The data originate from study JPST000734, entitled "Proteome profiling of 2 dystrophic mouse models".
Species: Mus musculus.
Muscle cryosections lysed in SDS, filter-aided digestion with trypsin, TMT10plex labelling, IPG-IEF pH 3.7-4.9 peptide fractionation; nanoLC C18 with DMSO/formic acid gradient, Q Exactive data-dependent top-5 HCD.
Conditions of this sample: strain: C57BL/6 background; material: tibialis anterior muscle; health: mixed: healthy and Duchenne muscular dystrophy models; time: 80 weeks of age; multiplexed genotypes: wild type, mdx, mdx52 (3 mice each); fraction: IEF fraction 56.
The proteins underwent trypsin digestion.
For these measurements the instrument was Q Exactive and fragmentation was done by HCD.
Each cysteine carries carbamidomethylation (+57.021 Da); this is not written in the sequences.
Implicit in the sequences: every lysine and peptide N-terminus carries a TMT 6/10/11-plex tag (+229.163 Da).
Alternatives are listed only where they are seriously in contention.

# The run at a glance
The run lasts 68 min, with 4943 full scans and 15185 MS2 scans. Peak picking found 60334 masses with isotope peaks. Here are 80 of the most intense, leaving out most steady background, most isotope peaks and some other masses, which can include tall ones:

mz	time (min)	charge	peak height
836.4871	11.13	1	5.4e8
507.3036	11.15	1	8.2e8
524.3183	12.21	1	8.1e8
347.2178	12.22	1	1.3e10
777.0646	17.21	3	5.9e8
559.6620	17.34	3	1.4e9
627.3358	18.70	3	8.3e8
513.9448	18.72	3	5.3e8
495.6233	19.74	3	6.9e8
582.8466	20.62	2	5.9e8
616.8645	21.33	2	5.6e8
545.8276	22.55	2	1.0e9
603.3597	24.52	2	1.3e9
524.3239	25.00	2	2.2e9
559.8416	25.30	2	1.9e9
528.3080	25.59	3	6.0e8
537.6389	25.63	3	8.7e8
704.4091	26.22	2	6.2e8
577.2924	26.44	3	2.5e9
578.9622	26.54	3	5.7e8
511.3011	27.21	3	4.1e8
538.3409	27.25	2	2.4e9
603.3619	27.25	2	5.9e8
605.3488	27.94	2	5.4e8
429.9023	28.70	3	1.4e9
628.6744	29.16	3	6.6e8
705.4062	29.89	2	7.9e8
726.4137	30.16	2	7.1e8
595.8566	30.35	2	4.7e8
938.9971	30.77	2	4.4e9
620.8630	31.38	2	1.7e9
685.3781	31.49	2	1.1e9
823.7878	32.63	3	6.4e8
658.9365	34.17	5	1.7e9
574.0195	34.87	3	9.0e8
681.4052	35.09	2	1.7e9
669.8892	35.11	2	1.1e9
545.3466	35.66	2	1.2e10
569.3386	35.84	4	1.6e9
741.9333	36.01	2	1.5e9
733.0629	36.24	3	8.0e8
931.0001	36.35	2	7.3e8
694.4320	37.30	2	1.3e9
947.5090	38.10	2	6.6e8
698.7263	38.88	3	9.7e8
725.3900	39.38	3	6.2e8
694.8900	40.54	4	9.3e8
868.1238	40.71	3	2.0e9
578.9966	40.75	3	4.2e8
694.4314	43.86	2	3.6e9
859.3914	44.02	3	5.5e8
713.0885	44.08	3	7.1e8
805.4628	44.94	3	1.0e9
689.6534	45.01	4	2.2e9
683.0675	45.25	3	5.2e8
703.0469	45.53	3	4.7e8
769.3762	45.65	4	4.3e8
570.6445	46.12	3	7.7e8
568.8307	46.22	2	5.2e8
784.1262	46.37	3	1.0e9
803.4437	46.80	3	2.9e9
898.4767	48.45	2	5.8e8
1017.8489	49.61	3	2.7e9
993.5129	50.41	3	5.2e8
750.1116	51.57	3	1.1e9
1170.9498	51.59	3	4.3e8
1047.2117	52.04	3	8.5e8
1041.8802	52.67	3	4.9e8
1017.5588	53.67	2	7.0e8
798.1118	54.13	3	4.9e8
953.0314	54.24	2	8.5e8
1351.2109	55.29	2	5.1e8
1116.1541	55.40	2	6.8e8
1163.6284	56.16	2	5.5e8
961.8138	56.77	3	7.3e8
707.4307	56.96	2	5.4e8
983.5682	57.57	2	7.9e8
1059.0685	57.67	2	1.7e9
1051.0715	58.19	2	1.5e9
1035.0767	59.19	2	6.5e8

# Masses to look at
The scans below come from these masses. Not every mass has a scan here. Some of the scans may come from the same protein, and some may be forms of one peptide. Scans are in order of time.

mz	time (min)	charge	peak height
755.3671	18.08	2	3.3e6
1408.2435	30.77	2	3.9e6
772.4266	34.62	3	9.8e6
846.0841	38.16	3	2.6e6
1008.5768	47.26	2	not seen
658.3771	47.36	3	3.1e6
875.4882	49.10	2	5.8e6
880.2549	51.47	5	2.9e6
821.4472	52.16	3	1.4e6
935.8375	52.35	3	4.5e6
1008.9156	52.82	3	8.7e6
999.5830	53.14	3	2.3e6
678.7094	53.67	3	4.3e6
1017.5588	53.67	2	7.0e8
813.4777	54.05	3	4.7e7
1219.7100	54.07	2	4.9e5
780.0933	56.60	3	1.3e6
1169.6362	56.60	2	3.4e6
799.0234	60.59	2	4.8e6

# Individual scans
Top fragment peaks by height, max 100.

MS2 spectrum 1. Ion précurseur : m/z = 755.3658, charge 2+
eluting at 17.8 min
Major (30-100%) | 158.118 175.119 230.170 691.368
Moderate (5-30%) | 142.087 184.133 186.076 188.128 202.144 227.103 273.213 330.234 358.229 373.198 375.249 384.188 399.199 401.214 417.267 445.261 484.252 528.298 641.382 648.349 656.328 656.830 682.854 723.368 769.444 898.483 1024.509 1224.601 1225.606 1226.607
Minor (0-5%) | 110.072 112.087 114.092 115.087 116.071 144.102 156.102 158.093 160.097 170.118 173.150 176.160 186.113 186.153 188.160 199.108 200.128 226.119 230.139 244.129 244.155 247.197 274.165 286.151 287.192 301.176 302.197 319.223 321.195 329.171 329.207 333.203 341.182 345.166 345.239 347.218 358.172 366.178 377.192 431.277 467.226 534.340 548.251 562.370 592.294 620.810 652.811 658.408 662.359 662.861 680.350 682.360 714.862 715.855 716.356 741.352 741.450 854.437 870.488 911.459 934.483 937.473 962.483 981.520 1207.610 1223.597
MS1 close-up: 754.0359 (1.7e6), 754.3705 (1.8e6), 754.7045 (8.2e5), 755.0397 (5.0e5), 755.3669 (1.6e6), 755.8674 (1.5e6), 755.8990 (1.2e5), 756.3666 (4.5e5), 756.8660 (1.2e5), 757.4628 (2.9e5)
Fragment assignments: 112.087: immonium R-NH3; 158.093: y1-NH3; 175.119: y1; 230.170: cleaved tag; 286.151: y2-H2O; 330.234: a1; 358.229: b1; 384.188: y3-NH3; 401.214: y3; 417.267: a2; 445.261: b2; 484.252: y4-CH4SO; 528.298: b3-CH4SO; 548.251: y4; 592.294: b3; 641.382: b4-CH4SO; 723.368: prec-CH4SO++; 741.352: y6-CH4SO; 769.444: b5-CH4SO; 854.437: y7-CH4SO; 898.483: b6-CH4SO; 934.483: a6; 962.483: b6
Candidate sequences:
#1 QSM[+15.9949]LQEM[+15.9949]PER (confidence 98%)
Protein: Ubiquinol-cytochrome-c reductase complex assembly factor 3 (Uqcc3, Q8K2T4)

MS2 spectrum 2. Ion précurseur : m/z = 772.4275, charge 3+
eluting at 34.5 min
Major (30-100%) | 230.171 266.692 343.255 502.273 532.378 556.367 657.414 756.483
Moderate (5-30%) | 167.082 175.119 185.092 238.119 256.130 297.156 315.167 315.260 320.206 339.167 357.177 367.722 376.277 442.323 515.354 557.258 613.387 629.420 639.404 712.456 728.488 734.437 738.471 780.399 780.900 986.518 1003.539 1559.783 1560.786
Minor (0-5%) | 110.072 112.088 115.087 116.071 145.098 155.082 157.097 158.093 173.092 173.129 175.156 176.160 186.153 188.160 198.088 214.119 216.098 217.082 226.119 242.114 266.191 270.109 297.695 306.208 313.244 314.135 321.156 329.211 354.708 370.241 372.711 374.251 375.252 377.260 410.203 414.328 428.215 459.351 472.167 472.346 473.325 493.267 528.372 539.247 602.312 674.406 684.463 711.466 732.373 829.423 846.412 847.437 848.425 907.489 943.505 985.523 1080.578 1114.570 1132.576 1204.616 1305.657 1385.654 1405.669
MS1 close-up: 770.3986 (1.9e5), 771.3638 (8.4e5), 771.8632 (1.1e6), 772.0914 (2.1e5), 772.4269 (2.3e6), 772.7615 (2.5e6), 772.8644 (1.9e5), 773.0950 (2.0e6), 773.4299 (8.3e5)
Fragment assignments: 112.088: immonium R-NH3; 145.098: AT-CO internal; 155.082: PG internal; 157.097: PS-CO internal; 158.093: y1-NH3; 167.082: PS-H2O internal; 173.092: AT internal; 175.119: y1; 185.092: PS internal; 198.088: NT-H2O internal; 214.119: VN internal; 216.098: NT internal; 230.171: cleaved tag; 238.119: PSA-H2O internal; 256.130: PSA internal; 266.692: y2++; 270.109: PGD internal; 297.156: VNT-H2O internal; 315.167: VNT internal; 315.260: a1; 343.255: b1; 357.177: PSAT internal; 367.722: y4++; 414.328: a2; 428.215: PSATA internal; 442.323: b2; 472.167: PGDSD internal; 493.267: y7-H2O++; 502.273: y7++; 515.354: y2-NH3; 528.372: a3; 532.378: y2; 556.367: b3; 557.258: PSATAE internal; 602.312: y9++; 629.420: a4; 639.404: b4-H2O; 657.414: b4; 728.488: a5; 734.437: y4; 738.471: b5-H2O; 756.483: b5; 780.399: y13++; 780.900: y13++ isotope; 829.423: PGDSDK internal; 985.523: y7-H2O; 986.518: y7-NH3; 1003.539: y7; 1114.570: y8-H2O; 1132.576: y8; 1559.783: y13; 1560.786: y13 isotope
Candidate sequences:
#1 LVNTVPSATAEPGDSDKR (confidence 99%)
Protein: Probable cysteine--tRNA ligase, mitochondrial (Cars2, Q8BYM8)

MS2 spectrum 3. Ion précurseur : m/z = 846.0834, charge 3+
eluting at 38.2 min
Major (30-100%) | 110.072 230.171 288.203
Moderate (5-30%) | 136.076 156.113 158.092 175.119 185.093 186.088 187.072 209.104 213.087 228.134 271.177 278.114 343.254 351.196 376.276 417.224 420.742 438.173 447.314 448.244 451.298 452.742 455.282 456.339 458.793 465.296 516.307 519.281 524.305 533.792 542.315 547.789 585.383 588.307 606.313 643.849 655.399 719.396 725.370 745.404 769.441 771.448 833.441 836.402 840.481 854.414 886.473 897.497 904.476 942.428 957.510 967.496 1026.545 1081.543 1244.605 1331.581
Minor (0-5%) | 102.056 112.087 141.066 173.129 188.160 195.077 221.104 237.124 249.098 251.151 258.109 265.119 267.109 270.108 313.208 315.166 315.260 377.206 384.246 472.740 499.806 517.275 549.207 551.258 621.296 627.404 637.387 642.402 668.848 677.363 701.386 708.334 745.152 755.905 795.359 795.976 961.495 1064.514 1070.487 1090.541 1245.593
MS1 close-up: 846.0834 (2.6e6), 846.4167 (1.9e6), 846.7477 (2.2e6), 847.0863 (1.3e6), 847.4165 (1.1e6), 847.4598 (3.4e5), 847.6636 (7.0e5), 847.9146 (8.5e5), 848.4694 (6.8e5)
Fragment assignments: 102.056: immonium E; 110.072: immonium H; 112.087: immonium R-NH3; 136.076: immonium Y; 158.092: y1-NH3; 175.119: y1; 186.088: NA internal; 187.072: GE internal; 209.104: HA internal; 228.134: LN internal; 230.171: cleaved tag; 237.124: TY-CO internal; 249.098: EH-H2O internal; 258.109: AGE internal; 265.119: TY internal; 267.109: EH internal; 271.177: y2-NH3; 278.114: YN internal; 288.203: y2; 315.166: SLN internal; 377.206: b1; 384.246: b2-CH4SO; 438.173: HAND internal; 448.244: b2; 455.282: b3-CH4SO; 517.275: y4; 519.281: b3; 542.315: b4-CH4SO; 588.307: y5; 606.313: b4; 655.399: b5-CH4SO; 701.386: b5-H2O; 719.396: b5; 725.370: y6; 769.441: b6-CH4SO; 833.441: b6; 836.402: y7-H2O; 840.481: b7-CH4SO; 854.414: y7; 886.473: b7-H2O; 897.497: b8-CH4SO; 904.476: b7; 961.495: b8; 967.496: y8; 1026.545: b9-CH4SO; 1064.514: y9-NH3; 1081.543: y9; 1090.541: b9; 1244.605: y10
Candidate sequences:
#1 M[+15.9949]AASLNAGETTYNLEHANDLR (confidence 99%)
Protein: Rabenosyn-5 (Rbsn, Q80Y56)
Apparently also in the isolation window: LLEGEDAHLSSSQFSSGSQSSR, 3+, precursor 846.74. Ions: 456.339: b2; 585.383: b3; 621.296: y6; 642.402: b4; 771.448: b5; 795.359: y8; 942.428: y9; 957.510: b7; 1070.487: y10; 1331.581: y13

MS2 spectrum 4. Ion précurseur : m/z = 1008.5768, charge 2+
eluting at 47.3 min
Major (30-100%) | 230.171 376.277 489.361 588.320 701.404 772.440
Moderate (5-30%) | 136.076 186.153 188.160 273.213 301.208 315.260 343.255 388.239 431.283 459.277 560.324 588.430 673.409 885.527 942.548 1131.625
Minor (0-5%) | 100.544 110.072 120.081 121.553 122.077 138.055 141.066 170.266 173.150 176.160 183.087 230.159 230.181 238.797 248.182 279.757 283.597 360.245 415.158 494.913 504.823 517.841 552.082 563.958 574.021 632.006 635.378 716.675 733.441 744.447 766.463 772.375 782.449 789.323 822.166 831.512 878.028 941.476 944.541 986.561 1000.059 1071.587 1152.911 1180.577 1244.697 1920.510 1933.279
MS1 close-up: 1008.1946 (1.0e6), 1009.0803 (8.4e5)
Fragment assignments: 230.171: cleaved tag; 273.213: a1; 301.208: b1; 360.245: a2; 376.277: y1; 388.239: b2; 415.158: GENN internal; 431.283: a3; 459.277: b3; 489.361: y2; 560.324: a4; 588.320: b4; 588.430: y3; 673.409: a5; 701.404: b5; 744.447: a6; 772.440: b6; 831.512: y5; 885.527: b7; 942.548: b8; 1000.059: prec-NH3++; 1071.587: b9; 1131.625: y8; 1244.697: y9
Candidate sequences:
#1 ASAELALGENNEVLK (confidence 99%)
Protein: Aspartate aminotransferase, mitochondrial (Got2, P05202)

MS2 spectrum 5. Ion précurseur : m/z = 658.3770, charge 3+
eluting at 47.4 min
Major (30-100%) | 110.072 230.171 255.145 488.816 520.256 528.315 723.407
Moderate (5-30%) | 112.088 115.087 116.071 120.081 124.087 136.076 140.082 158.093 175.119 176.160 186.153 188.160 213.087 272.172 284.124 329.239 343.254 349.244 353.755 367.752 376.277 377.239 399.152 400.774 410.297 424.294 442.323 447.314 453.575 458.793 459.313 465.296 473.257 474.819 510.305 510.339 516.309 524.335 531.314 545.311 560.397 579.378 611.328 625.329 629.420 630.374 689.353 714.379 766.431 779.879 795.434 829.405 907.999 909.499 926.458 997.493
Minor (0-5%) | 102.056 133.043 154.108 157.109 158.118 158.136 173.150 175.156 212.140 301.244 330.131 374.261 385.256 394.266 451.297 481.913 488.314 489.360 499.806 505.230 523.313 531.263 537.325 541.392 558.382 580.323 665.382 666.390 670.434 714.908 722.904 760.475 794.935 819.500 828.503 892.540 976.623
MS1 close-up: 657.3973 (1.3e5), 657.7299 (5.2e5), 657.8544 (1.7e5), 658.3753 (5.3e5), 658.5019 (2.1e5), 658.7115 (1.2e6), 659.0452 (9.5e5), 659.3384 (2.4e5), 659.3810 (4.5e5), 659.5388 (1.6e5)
Fragment assignments: 102.056: immonium E; 112.088: immonium R-NH3; 120.081: immonium F; 157.109: y1-H2O; 158.093: y1-NH3; 175.119: y1; 230.171: cleaved tag; 255.145: y2-NH3; 272.172: y2; 284.124: APD internal; 330.131: ADE[+14.0157] internal; 349.244: a1; 367.752: b2++; 377.239: b1; 385.256: y3; 399.152: PDAD internal; 424.294: b3++; 488.816: b4++; 510.305: y4-H2O; 524.335: b5++; 528.315: y4; 625.329: y5-H2O; 630.374: b7++; 714.379: y6; 723.407: b9++; 794.935: b10++; 829.405: y7; 926.458: y8; 976.623: b4; 997.493: y9
Candidate sequences:
#1 FKLEAPDADE[+14.0157]LPR (confidence 90%)
Protein: Aconitate hydratase, mitochondrial (Aco2, Q99KI0)

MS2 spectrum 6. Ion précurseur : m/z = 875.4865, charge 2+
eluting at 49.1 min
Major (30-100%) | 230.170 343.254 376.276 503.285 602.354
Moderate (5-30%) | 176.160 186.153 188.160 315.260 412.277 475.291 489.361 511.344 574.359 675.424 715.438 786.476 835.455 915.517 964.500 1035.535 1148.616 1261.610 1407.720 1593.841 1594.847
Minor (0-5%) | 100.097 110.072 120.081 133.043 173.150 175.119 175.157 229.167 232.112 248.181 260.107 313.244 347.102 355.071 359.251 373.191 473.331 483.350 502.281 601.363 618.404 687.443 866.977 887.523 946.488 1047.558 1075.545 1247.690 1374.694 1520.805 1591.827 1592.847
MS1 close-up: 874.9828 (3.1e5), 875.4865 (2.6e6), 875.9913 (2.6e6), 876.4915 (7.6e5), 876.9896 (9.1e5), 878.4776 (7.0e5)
Fragment assignments: 133.043: immonium C(cam); 230.170: cleaved tag; 232.112: CV-CO internal; 260.107: CV internal; 315.260: a1; 343.254: b1; 347.102: ECG internal; 359.251: y1-NH3; 373.191: CVI internal; 376.276: y1; 475.291: a2; 489.361: y2; 503.285: b2; 574.359: a3; 602.354: b3; 618.404: y3; 675.424: y4; 687.443: a4; 715.438: b4; 786.476: b5; 835.455: y5; 866.977: prec-NH3++; 887.523: a6; 915.517: b6; 946.488: y6-H2O; 964.500: y6; 1035.535: y7; 1047.558: a7; 1075.545: b7; 1148.616: y8; 1247.690: y9; 1261.610: b9; 1374.694: b10; 1407.720: y10
Candidate sequences:
#1 LCVIAECGELK (confidence 99%)
Protein: Peptidyl-prolyl cis-trans isomerase D (Ppid, Q9CR16)

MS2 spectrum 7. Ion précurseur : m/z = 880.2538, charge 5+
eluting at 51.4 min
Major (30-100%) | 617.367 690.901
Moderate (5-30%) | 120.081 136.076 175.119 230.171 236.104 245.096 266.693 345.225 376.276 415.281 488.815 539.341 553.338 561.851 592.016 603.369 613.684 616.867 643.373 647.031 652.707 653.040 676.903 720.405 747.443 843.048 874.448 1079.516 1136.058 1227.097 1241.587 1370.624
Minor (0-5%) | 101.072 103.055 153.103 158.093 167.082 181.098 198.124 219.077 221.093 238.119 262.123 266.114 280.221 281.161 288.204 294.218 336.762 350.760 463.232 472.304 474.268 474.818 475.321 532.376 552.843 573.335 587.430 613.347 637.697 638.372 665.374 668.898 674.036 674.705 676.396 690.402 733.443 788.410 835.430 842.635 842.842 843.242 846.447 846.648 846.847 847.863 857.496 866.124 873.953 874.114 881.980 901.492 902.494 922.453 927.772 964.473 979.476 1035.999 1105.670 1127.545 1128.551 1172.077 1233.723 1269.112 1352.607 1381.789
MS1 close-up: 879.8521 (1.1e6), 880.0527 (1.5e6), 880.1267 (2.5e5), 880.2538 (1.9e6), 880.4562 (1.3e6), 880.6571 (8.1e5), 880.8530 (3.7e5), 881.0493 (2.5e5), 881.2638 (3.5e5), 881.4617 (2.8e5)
Fragment assignments: 101.072: immonium Q; 120.081: immonium F; 136.076: immonium Y; 158.093: y1-NH3; 175.119: y1; 230.171: cleaved tag; 288.204: y2; 345.225: y3; 474.268: y4; 573.335: y5; 720.405: y6; 835.430: y7; 964.473: y8; 1127.545: y9; 1128.551: y9 isotope
Candidate sequences:
#1 M[+15.9949]MDFETFLPMLQHISKNKDTGTYEDFVEGLR via the M+1 peak (confidence 65%)
#2 MM[+15.9949]DFETFLPMLQHISKNKDTGTYEDFVEGLR via the M+1 peak (confidence 15%)
#3 MMDFETFLPM[+15.9949]LQHISKNKDTGTYEDFVEGLR via the M+1 peak (confidence 5%)
Protein: Myosin light chain 3 (Myl3, P09542)

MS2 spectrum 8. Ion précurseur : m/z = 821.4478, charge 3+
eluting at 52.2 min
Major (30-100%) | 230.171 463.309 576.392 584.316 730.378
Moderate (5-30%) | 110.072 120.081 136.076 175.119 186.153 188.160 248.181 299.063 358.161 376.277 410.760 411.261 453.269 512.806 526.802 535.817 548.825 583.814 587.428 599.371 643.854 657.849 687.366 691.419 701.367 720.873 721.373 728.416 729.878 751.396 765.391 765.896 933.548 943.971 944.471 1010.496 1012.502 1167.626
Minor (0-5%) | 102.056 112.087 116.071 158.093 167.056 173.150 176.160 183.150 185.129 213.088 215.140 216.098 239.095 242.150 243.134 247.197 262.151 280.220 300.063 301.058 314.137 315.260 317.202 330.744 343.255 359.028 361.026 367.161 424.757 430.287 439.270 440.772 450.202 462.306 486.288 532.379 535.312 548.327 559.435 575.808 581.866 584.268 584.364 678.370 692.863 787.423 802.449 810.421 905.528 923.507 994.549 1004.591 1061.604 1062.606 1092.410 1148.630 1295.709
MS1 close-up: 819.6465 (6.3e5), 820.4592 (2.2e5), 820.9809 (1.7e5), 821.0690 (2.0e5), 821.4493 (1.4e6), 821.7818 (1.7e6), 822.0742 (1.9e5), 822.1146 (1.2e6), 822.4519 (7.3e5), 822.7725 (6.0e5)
Fragment assignments: 102.056: immonium E; 120.081: immonium F; 185.129: AL internal; 215.140: LE-CO internal; 216.098: SGA internal; 230.171: cleaved tag; 242.150: GAL internal; 243.134: LE internal; 358.161: LED internal; 376.277: y1; 424.757: b3++; 453.269: b4++; 463.309: y2; 526.802: b5++; 559.435: a1; 575.808: b6-NH3++; 576.392: y3; 584.316: b6++; 587.428: b1; 657.849: b7++; 691.419: y4; 701.367: b8++; 720.873: b9-H2O++; 729.878: b9++; 730.378: b9++ isotope; 765.391: b10++; 765.896: b10++ isotope; 802.449: y5-H2O; 905.528: b4; 933.548: y6; 943.971: b13++; 944.471: b13++ isotope; 1004.591: y7; 1061.604: y8; 1148.630: y9; 1167.626: b6; 1295.709: y10
Candidate sequences:
#1 KTCGFDFSGALEDISK (confidence 99%)
Protein: Aspartate aminotransferase, mitochondrial (Got2, P05202)

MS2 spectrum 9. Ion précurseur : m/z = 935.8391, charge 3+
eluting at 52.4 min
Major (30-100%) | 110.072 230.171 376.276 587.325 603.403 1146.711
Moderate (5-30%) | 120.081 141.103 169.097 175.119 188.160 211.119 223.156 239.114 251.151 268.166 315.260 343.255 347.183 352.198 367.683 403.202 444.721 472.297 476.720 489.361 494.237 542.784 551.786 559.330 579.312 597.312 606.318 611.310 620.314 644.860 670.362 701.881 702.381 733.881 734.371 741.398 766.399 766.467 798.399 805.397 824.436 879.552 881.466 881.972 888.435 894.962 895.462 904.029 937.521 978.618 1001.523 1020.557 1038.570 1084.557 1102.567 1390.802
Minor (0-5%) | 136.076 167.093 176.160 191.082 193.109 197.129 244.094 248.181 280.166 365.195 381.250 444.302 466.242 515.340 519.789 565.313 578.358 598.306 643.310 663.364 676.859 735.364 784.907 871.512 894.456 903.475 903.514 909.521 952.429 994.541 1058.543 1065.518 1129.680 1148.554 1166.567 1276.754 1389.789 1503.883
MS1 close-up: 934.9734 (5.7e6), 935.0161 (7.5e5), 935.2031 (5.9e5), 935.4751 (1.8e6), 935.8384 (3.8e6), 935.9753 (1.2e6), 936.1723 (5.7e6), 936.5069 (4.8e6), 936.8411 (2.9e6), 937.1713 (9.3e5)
Fragment assignments: 110.072: immonium H; 136.076: immonium Y; 141.103: PA-CO internal; 169.097: PA internal; 211.119: TH-CO internal; 223.156: HL-CO internal; 230.171: cleaved tag; 239.114: TH internal; 244.094: NE internal; 251.151: HL internal; 268.166: PAV internal; 315.260: a1; 343.255: b1; 352.198: LTH internal; 365.195: HLN internal; 376.276: y1; 381.250: PAVL internal; 444.302: a2; 466.242: THLN internal; 472.297: b2; 489.361: y2; 494.237: HLNE internal; 559.330: a3; 587.325: b3; 603.403: y3; 643.310: b9-H2O++; 670.362: b4-CH4SO; 741.398: b5-CH4SO; 766.467: y4; 805.397: b5; 879.552: y5; 888.435: b6-CH4SO; 952.429: b6; 978.618: y6; 1001.523: b7-CH4SO; 1065.518: b7; 1102.567: b8-CH4SO; 1129.680: y8-NH3; 1146.711: y8; 1148.554: b8-H2O; 1166.567: b8; 1389.789: y10
Candidate sequences:
#1 IEDM[+15.9949]AM[+15.9949]LTHLNEPAVLYNLK (confidence 99%)
Protein: Myosin-3 (Myh3, P13541)

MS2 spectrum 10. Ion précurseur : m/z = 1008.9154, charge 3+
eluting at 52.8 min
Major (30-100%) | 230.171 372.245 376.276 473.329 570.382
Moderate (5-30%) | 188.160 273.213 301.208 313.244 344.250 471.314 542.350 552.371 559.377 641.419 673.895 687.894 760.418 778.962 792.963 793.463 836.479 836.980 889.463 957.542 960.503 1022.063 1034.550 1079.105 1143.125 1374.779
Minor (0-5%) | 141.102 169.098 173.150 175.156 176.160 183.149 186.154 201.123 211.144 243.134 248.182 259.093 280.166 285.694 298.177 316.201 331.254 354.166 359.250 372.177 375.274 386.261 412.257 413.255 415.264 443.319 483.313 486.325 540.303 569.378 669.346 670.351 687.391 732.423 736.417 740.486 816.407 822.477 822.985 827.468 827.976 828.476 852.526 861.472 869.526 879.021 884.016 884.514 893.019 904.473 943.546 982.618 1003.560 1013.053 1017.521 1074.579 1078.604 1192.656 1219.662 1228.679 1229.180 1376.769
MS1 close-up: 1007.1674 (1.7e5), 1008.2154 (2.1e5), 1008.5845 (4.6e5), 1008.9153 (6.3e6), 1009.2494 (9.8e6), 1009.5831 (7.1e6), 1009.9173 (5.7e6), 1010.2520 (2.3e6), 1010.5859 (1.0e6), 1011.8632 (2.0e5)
Fragment assignments: 141.102: AP-CO internal; 169.098: AP internal; 183.149: PL-CO internal; 201.123: LS internal; 211.144: PL internal; 230.171: cleaved tag; 243.134: IE internal; 259.093: EE internal; 273.213: a1; 280.166: PLS-H2O internal; 285.694: y3++; 298.177: PLS internal; 301.208: b1; 344.250: a2; 354.166: IEE-H2O internal; 359.250: y1-NH3; 372.177: IEE internal; 372.245: b2; 376.276: y1; 443.319: a3; 471.314: b3; 473.329: y2; 486.325: AGK internal; 540.303: PLSIE internal; 542.350: b4; 552.371: y3-H2O; 570.382: y3; 641.419: y4; 669.346: PLSIEE internal; 687.894: b9++; 732.423: a5; 736.417: b10++; 740.486: y5; 760.418: b5; 792.963: b11++; 793.463: b11++ isotope; 827.468: b12-H2O++; 827.976: b12-H2O++ isotope; 828.476: b12-H2O++ 2nd isotope; 836.479: b12++; 836.980: b12++ isotope; 861.472: a6; 869.526: y6; 884.016: b13-H2O++; 884.514: b13-NH3++; 889.463: b6; 893.019: b13++; 957.542: b14++; 960.503: b7; 982.618: y7; 1013.053: b15-H2O++; 1017.521: b8; 1022.063: b15++; 1078.604: b16++; 1143.125: b17++; 1192.656: b18++; 1219.662: b19-NH3++; 1374.779: b9
Candidate sequences:
#1 AAVAW[+31.9898]EAGKPLSIEEIEVAPPK (confidence 90%)
Protein: Alcohol dehydrogenase class-3 (Adh5, P28474)

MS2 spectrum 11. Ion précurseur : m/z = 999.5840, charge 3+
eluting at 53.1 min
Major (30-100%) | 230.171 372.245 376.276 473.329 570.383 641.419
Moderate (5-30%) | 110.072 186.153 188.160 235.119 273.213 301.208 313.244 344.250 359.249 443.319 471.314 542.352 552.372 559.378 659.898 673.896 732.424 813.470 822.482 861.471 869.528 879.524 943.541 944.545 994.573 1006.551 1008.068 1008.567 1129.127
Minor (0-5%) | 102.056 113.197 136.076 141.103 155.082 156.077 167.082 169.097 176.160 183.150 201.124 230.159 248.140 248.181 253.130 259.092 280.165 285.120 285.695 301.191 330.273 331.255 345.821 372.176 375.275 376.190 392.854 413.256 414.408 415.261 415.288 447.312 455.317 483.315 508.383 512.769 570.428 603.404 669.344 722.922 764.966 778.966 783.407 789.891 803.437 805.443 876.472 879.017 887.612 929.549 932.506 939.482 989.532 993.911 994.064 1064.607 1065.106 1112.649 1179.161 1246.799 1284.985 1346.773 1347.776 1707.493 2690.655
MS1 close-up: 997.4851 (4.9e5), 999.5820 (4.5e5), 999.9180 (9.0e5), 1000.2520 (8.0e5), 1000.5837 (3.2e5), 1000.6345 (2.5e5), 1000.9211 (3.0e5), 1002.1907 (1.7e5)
Against scan 10, this peptide measures about 27.99 Da lighter. Shared peaks include scan 10's b3, b4, y1, y2, y3, y3++, y4 and y6. Moved by the same mass: scan 10's b5 to 732.424, b6 to 861.471, b7 to 932.506, b8 to 989.532, b9 to 1346.773.
Fragment assignments: 102.056: immonium E; 141.103: AP-CO internal; 169.097: AP internal; 201.124: LS internal; 230.171: cleaved tag; 259.092: EE internal; 273.213: a1; 285.695: y3++; 301.208: b1; 344.250: a2; 359.249: y1-NH3; 372.176: IEE internal; 372.245: b2; 376.276: y1; 415.288: GK internal; 443.319: a3; 455.317: y2-H2O; 471.314: b3; 473.329: y2; 542.352: b4; 552.372: y3-H2O; 570.383: y3; 641.419: y4; 669.344: PLSIEE internal; 673.896: b9++; 732.424: b5; 778.966: b11++; 813.470: b12-H2O++; 822.482: b12++; 861.471: b6; 869.528: y6; 879.017: b13++; 879.524: b13++ isotope; 932.506: b7; 943.541: b14++; 989.532: b8; 993.911: prec-NH3+++; 1008.068: b15++; 1008.567: b15++ isotope; 1064.607: b16++; 1065.106: b16++ isotope; 1129.127: b17++; 1346.773: b9; 1347.776: b9 isotope
Candidate sequences:
#1 AAVAW[+3.9949]EAGKPLSIEEIEVAPPK (confidence 90%)
Protein: Alcohol dehydrogenase class-3 (Adh5, P28474)

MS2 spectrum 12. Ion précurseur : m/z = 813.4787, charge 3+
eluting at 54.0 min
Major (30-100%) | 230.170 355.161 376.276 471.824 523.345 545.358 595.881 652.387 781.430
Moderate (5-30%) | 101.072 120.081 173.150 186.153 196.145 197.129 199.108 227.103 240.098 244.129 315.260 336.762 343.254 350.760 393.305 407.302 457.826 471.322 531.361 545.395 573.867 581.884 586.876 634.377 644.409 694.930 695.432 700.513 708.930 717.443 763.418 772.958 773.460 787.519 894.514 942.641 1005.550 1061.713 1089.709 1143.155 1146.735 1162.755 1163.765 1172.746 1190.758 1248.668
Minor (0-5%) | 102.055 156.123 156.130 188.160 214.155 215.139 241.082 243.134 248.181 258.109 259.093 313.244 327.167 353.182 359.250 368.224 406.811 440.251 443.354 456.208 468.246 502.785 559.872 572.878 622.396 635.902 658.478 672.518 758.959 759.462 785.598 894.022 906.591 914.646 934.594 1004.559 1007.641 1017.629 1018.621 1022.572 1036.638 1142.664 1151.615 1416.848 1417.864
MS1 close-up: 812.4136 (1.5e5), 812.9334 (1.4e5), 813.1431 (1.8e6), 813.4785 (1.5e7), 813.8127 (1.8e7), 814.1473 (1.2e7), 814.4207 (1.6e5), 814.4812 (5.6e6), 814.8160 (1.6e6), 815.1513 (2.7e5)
Fragment assignments: 101.072: immonium Q; 102.055: immonium E; 120.081: immonium F; 199.108: TP internal; 215.139: IE-CO internal; 227.103: PE internal; 230.170: cleaved tag; 240.098: EQ-H2O internal; 241.082: EE-H2O internal; 243.134: IE internal; 258.109: EQ internal; 259.093: EE internal; 315.260: a1; 343.254: b1; 350.760: b2++; 355.161: PEQ internal; 359.250: y1-NH3; 376.276: y1; 407.302: b3++; 456.208: TPEQ internal; 468.246: PEQI internal; 471.824: b4++; 502.785: y6-H2O++; 523.345: y2; 545.358: b5++; 586.876: b6-H2O++; 595.881: b6++; 634.377: y3-H2O; 644.409: b7++; 652.387: y3; 672.518: a2; 700.513: b2; 708.930: b8++; 763.418: y4-H2O; 772.958: b9++; 773.460: b9++ isotope; 781.430: y4; 785.598: a3; 894.022: b11++; 894.514: y5; 914.646: a4; 942.641: b4; 1004.559: y6-H2O; 1005.550: y6-NH3; 1022.572: y6; 1061.713: a5; 1089.709: b5; 1151.615: y7; 1162.755: a6; 1163.765: a6 isotope; 1172.746: b6-H2O; 1190.758: b6; 1248.668: y8; 1416.848: b8; 1417.864: b8 isotope
Candidate sequences:
#1 IKIEFTPEQIEEFK (confidence 99%)
Protein: Myosin light chain 3 (Myl3, P09542)

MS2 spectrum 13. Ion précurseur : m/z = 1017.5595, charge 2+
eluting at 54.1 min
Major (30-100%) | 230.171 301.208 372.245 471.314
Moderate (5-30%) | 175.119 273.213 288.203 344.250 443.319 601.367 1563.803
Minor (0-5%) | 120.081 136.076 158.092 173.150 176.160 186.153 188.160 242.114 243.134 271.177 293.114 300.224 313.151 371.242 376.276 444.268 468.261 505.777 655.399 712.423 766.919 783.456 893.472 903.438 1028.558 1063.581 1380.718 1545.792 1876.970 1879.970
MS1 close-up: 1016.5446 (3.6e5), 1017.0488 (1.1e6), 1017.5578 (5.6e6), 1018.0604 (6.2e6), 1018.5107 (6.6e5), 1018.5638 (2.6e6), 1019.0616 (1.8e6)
Fragment assignments: 136.076: immonium Y; 158.092: y1-NH3; 175.119: y1; 230.171: cleaved tag; 242.114: PSG internal; 243.134: LE internal; 271.177: y2-NH3; 273.213: a1; 288.203: y2; 293.114: YE internal; 301.208: b1; 313.151: PSGA internal; 344.250: a2; 372.245: b2; 443.319: a3; 471.314: b3; 601.367: y5; 655.399: b5; 712.423: b6; 783.456: b7; 893.472: y7; 1028.558: b10; 1063.581: y9; 1545.792: y15-H2O; 1563.803: y15
Candidate sequences:
#1 AAVPSGASTGIYEALELR (confidence 99%)
Protein: Beta-enolase (Eno3, P21550) (or a close relative)

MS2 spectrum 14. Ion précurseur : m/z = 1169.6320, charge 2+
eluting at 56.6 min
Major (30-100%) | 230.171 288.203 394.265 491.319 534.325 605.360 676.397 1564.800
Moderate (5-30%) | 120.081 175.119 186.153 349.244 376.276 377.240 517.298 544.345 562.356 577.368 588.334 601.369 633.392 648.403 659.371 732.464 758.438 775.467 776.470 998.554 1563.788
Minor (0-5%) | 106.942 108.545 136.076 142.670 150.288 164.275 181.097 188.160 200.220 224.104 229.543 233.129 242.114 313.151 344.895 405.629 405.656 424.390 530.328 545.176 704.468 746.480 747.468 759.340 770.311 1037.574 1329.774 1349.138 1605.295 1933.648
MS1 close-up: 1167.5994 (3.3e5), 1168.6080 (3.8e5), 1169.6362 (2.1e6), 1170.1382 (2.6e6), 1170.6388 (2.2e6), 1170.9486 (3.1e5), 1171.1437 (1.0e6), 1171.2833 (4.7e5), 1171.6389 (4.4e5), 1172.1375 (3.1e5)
Fragment assignments: 120.081: immonium F; 136.076: immonium Y; 175.119: y1; 224.104: PSG-H2O internal; 230.171: cleaved tag; 242.114: PSG internal; 288.203: y2; 313.151: PSGA internal; 349.244: a1; 377.240: b1; 517.298: b2-NH3; 530.328: y4; 534.325: b2; 577.368: a3; 588.334: b3-NH3; 601.369: y5; 605.360: b3; 648.403: a4; 659.371: b4-NH3; 676.397: b4; 747.468: a5; 758.438: b5-NH3; 775.467: b5; 998.554: b8-H2O; 1563.788: y15; 1564.800: y15 isotope
Candidate sequences:
#1 FR[+0.9840]AAVPSGASTGIYEALELR (confidence 40%)
Protein: Beta-enolase (Eno3, P21550) (or a close relative), if the peptide is right

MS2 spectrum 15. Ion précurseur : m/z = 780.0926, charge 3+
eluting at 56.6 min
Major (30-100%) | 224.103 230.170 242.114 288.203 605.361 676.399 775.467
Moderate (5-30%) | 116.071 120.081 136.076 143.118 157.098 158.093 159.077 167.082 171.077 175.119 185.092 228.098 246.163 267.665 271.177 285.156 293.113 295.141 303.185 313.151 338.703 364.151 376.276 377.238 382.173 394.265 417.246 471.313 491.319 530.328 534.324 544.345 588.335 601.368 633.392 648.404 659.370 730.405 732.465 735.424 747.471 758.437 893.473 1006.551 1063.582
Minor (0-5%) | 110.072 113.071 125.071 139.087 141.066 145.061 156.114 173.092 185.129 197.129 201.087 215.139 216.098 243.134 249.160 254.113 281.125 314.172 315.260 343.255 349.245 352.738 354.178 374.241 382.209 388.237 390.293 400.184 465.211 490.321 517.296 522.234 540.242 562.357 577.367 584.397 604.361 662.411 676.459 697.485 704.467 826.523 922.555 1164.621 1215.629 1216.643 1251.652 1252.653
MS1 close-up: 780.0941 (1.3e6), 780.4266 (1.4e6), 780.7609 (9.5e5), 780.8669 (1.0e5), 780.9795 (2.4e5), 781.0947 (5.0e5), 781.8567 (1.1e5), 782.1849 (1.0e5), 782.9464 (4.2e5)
Relative to scan 13, this peptide measures about 304.15 Da heavier. Shared peaks include that scan's y1, y2, y5, y7 and y9. Shifted by that mass: that scan's b1 to 605.361 (b3 here), b2 to 676.399 (b4 here), b3 to 775.467 (b5 here).
Fragment assignments: 120.081: immonium F; 136.076: immonium Y; 141.066: AS-H2O internal; 145.061: SG internal; 157.098: PS-CO internal; 158.093: y1-NH3; 159.077: AS internal; 167.082: PS-H2O internal; 173.092: EA-CO internal; 175.119: y1; 185.092: PS internal; 185.129: AL internal; 197.129: VP internal; 201.087: EA internal; 215.139: LE-CO internal; 216.098: SGA internal; 224.103: PSG-H2O internal; 230.170: cleaved tag; 242.114: PSG internal; 243.134: LE internal; 267.665: b2++; 271.177: y2-NH3; 288.203: y2; 293.113: YE internal; 303.185: b3++; 313.151: PSGA internal; 314.172: EAL internal; 338.703: b4++; 349.245: a1; 364.151: YEA internal; 377.238: b1; 388.237: b5++; 400.184: PSGAS internal; 417.246: y3; 517.296: b2-NH3; 530.328: y4; 534.324: b2; 577.367: a3; 588.335: b3-NH3; 601.368: y5; 605.361: b3; 648.404: a4; 659.370: b4-NH3; 676.399: b4; 730.405: y6; 747.471: a5; 758.437: b5-NH3; 775.467: b5; 893.473: y7; 1006.551: y8; 1063.582: y9; 1164.621: y10; 1251.652: y11
Candidate sequences:
#1 FR[+0.9840]AAVPSGASTGIYEALELR (confidence 90%)
Protein: Beta-enolase (Eno3, P21550) (or a close relative)

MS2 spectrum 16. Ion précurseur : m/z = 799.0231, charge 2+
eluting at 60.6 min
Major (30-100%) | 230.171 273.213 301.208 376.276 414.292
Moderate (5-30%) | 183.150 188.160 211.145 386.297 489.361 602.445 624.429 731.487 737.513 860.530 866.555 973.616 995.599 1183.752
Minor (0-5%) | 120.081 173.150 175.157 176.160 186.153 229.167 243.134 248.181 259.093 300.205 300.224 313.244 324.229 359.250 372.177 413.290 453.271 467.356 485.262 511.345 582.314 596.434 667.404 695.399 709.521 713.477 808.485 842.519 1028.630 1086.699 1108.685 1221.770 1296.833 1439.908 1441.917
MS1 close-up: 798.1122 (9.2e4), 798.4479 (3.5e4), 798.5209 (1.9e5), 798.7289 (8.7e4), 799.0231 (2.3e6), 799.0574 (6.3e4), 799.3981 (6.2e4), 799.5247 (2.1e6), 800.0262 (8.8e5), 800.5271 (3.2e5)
Fragment assignments: 183.150: LP-CO internal; 211.145: LP internal; 230.171: cleaved tag; 243.134: LE internal; 259.093: EE internal; 273.213: a1; 301.208: b1; 324.229: LPI internal; 359.250: y1-NH3; 372.177: LEE internal; 376.276: y1; 386.297: a2; 414.292: b2; 453.271: PILE internal; 485.262: ILEE internal; 489.361: y2; 511.345: b3; 582.314: PILEE internal; 596.434: a4; 602.445: y3; 624.429: b4; 695.399: PILEEL internal; 709.521: a5; 713.477: y4-H2O; 731.487: y4; 737.513: b5; 842.519: y5-H2O; 860.530: y5; 866.555: b6; 973.616: y6; 995.599: b7; 1086.699: y7; 1108.685: b8; 1183.752: y8; 1221.770: b9; 1296.833: y9
Candidate sequences:
#1 ALPILEELLK (confidence 99%)
Protein: Protein O-mannosyl-transferase TMTC3 (Tmtc3, Q8BRH0)

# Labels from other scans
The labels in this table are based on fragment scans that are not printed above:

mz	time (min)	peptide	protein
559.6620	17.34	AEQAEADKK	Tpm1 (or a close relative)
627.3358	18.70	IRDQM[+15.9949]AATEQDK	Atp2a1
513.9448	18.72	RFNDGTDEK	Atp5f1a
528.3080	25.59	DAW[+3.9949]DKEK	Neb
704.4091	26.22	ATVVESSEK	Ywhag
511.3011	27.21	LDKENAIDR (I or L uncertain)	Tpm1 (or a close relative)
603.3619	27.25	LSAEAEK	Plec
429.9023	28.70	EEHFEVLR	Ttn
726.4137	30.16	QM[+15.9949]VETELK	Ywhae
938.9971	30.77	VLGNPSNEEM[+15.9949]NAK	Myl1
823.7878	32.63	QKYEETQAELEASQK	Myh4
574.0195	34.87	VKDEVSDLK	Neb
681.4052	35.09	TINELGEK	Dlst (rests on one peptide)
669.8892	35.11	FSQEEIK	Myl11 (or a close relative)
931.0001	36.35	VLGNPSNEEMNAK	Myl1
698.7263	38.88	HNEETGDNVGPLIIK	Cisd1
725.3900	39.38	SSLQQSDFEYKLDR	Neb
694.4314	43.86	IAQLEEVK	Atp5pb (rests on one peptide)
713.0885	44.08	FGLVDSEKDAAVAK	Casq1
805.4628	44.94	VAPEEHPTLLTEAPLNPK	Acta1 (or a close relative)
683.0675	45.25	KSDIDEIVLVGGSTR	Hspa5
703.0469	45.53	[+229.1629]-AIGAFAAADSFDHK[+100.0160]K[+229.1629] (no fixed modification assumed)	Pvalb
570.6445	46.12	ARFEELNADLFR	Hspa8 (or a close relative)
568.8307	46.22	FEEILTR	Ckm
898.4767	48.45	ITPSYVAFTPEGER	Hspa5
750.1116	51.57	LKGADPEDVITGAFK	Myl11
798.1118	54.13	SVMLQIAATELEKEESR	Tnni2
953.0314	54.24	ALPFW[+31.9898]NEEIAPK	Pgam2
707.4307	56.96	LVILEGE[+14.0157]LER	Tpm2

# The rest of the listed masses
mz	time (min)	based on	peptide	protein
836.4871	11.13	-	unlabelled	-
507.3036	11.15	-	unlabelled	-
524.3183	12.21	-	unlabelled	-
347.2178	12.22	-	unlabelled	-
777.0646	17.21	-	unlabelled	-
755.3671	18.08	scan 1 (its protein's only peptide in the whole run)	QSM[+15.9949]LQEM[+15.9949]PER	Uqcc3 (rests on one peptide)
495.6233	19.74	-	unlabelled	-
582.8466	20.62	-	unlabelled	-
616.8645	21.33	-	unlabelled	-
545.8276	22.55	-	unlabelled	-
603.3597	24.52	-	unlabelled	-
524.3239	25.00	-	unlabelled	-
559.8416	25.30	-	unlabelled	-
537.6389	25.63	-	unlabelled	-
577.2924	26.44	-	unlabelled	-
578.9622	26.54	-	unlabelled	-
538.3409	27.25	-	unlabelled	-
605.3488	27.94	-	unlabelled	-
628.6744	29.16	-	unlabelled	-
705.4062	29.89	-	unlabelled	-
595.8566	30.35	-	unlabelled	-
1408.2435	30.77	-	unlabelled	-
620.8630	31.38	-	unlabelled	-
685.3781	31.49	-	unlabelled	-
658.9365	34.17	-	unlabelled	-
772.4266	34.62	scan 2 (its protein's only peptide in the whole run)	LVNTVPSATAEPGDSDKR	Cars2 (rests on one peptide)
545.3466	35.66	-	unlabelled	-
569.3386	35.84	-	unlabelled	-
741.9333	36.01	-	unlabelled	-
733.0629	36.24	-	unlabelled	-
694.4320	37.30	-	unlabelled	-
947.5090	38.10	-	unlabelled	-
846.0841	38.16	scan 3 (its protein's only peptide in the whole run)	M[+15.9949]AASLNAGETTYNLEHANDLR	Rbsn (rests on one peptide)
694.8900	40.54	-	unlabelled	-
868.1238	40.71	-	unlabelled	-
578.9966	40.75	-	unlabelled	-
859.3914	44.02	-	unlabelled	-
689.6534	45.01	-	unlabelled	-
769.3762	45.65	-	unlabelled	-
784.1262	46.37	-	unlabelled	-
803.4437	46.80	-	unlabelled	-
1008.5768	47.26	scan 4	ASAELALGENNEVLK	Got2
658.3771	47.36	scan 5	FKLEAPDADE[+14.0157]LPR	Aco2
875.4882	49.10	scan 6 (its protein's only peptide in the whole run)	LCVIAECGELK	Ppid (rests on one peptide)
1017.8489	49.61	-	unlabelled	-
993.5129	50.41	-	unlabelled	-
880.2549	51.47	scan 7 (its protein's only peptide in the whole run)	M[+15.9949]MDFETFLPMLQHISKNKDTGTYEDFVEGLR via the M+1 peak (site uncertain)	Myl3 (rests on one peptide)
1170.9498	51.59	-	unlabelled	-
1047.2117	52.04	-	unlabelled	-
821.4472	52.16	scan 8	KTCGFDFSGALEDISK	Got2
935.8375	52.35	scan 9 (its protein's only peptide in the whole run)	IEDM[+15.9949]AM[+15.9949]LTHLNEPAVLYNLK	Myh3 (rests on one peptide)
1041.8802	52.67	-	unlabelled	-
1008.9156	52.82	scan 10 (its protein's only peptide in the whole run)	AAVAW[+31.9898]EAGKPLSIEEIEVAPPK	Adh5 (rests on one peptide)
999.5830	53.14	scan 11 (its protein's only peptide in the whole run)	AAVAW[+3.9949]EAGKPLSIEEIEVAPPK	Adh5 (rests on one peptide)
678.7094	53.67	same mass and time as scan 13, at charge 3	AAVPSGASTGIYEALELR	Eno3 (or a close relative)
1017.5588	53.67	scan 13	AAVPSGASTGIYEALELR	Eno3 (or a close relative)
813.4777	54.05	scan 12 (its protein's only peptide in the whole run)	IKIEFTPEQIEEFK	Myl3 (rests on one peptide)
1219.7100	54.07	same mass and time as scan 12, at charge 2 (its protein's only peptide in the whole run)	IKIEFTPEQIEEFK	Myl3 (rests on one peptide)
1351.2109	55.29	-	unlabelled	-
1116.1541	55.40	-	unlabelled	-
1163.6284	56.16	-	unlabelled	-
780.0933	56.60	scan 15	FR[+0.9840]AAVPSGASTGIYEALELR	Eno3 (or a close relative)
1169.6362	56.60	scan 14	FR[+0.9840]AAVPSGASTGIYEALELR (only a guess)	Eno3 (or a close relative), if the peptide is right
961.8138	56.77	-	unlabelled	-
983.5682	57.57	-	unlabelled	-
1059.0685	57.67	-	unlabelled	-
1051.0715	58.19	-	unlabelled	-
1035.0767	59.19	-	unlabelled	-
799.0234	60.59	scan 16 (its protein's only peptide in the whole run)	ALPILEELLK	Tmtc3 (rests on one peptide)

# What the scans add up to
- Scans 4 and 8: 2 peptides of Aspartate aminotransferase, mitochondrial (Got2, P05202). These scans cover residues 108-122 and 185-200 of its 430 residues.
- Scans 7 and 12: 2 peptides of Myosin light chain 3 (Myl3, P09542). These scans cover residues 51-64 and 117-147 of its 204 residues.
- Scans 13 and 15: 2 peptides of Beta-enolase (Eno3, P21550). These scans cover residues 31-50 of its 434 residues. Each could also come from a close relative. Scan 14 may belong here too.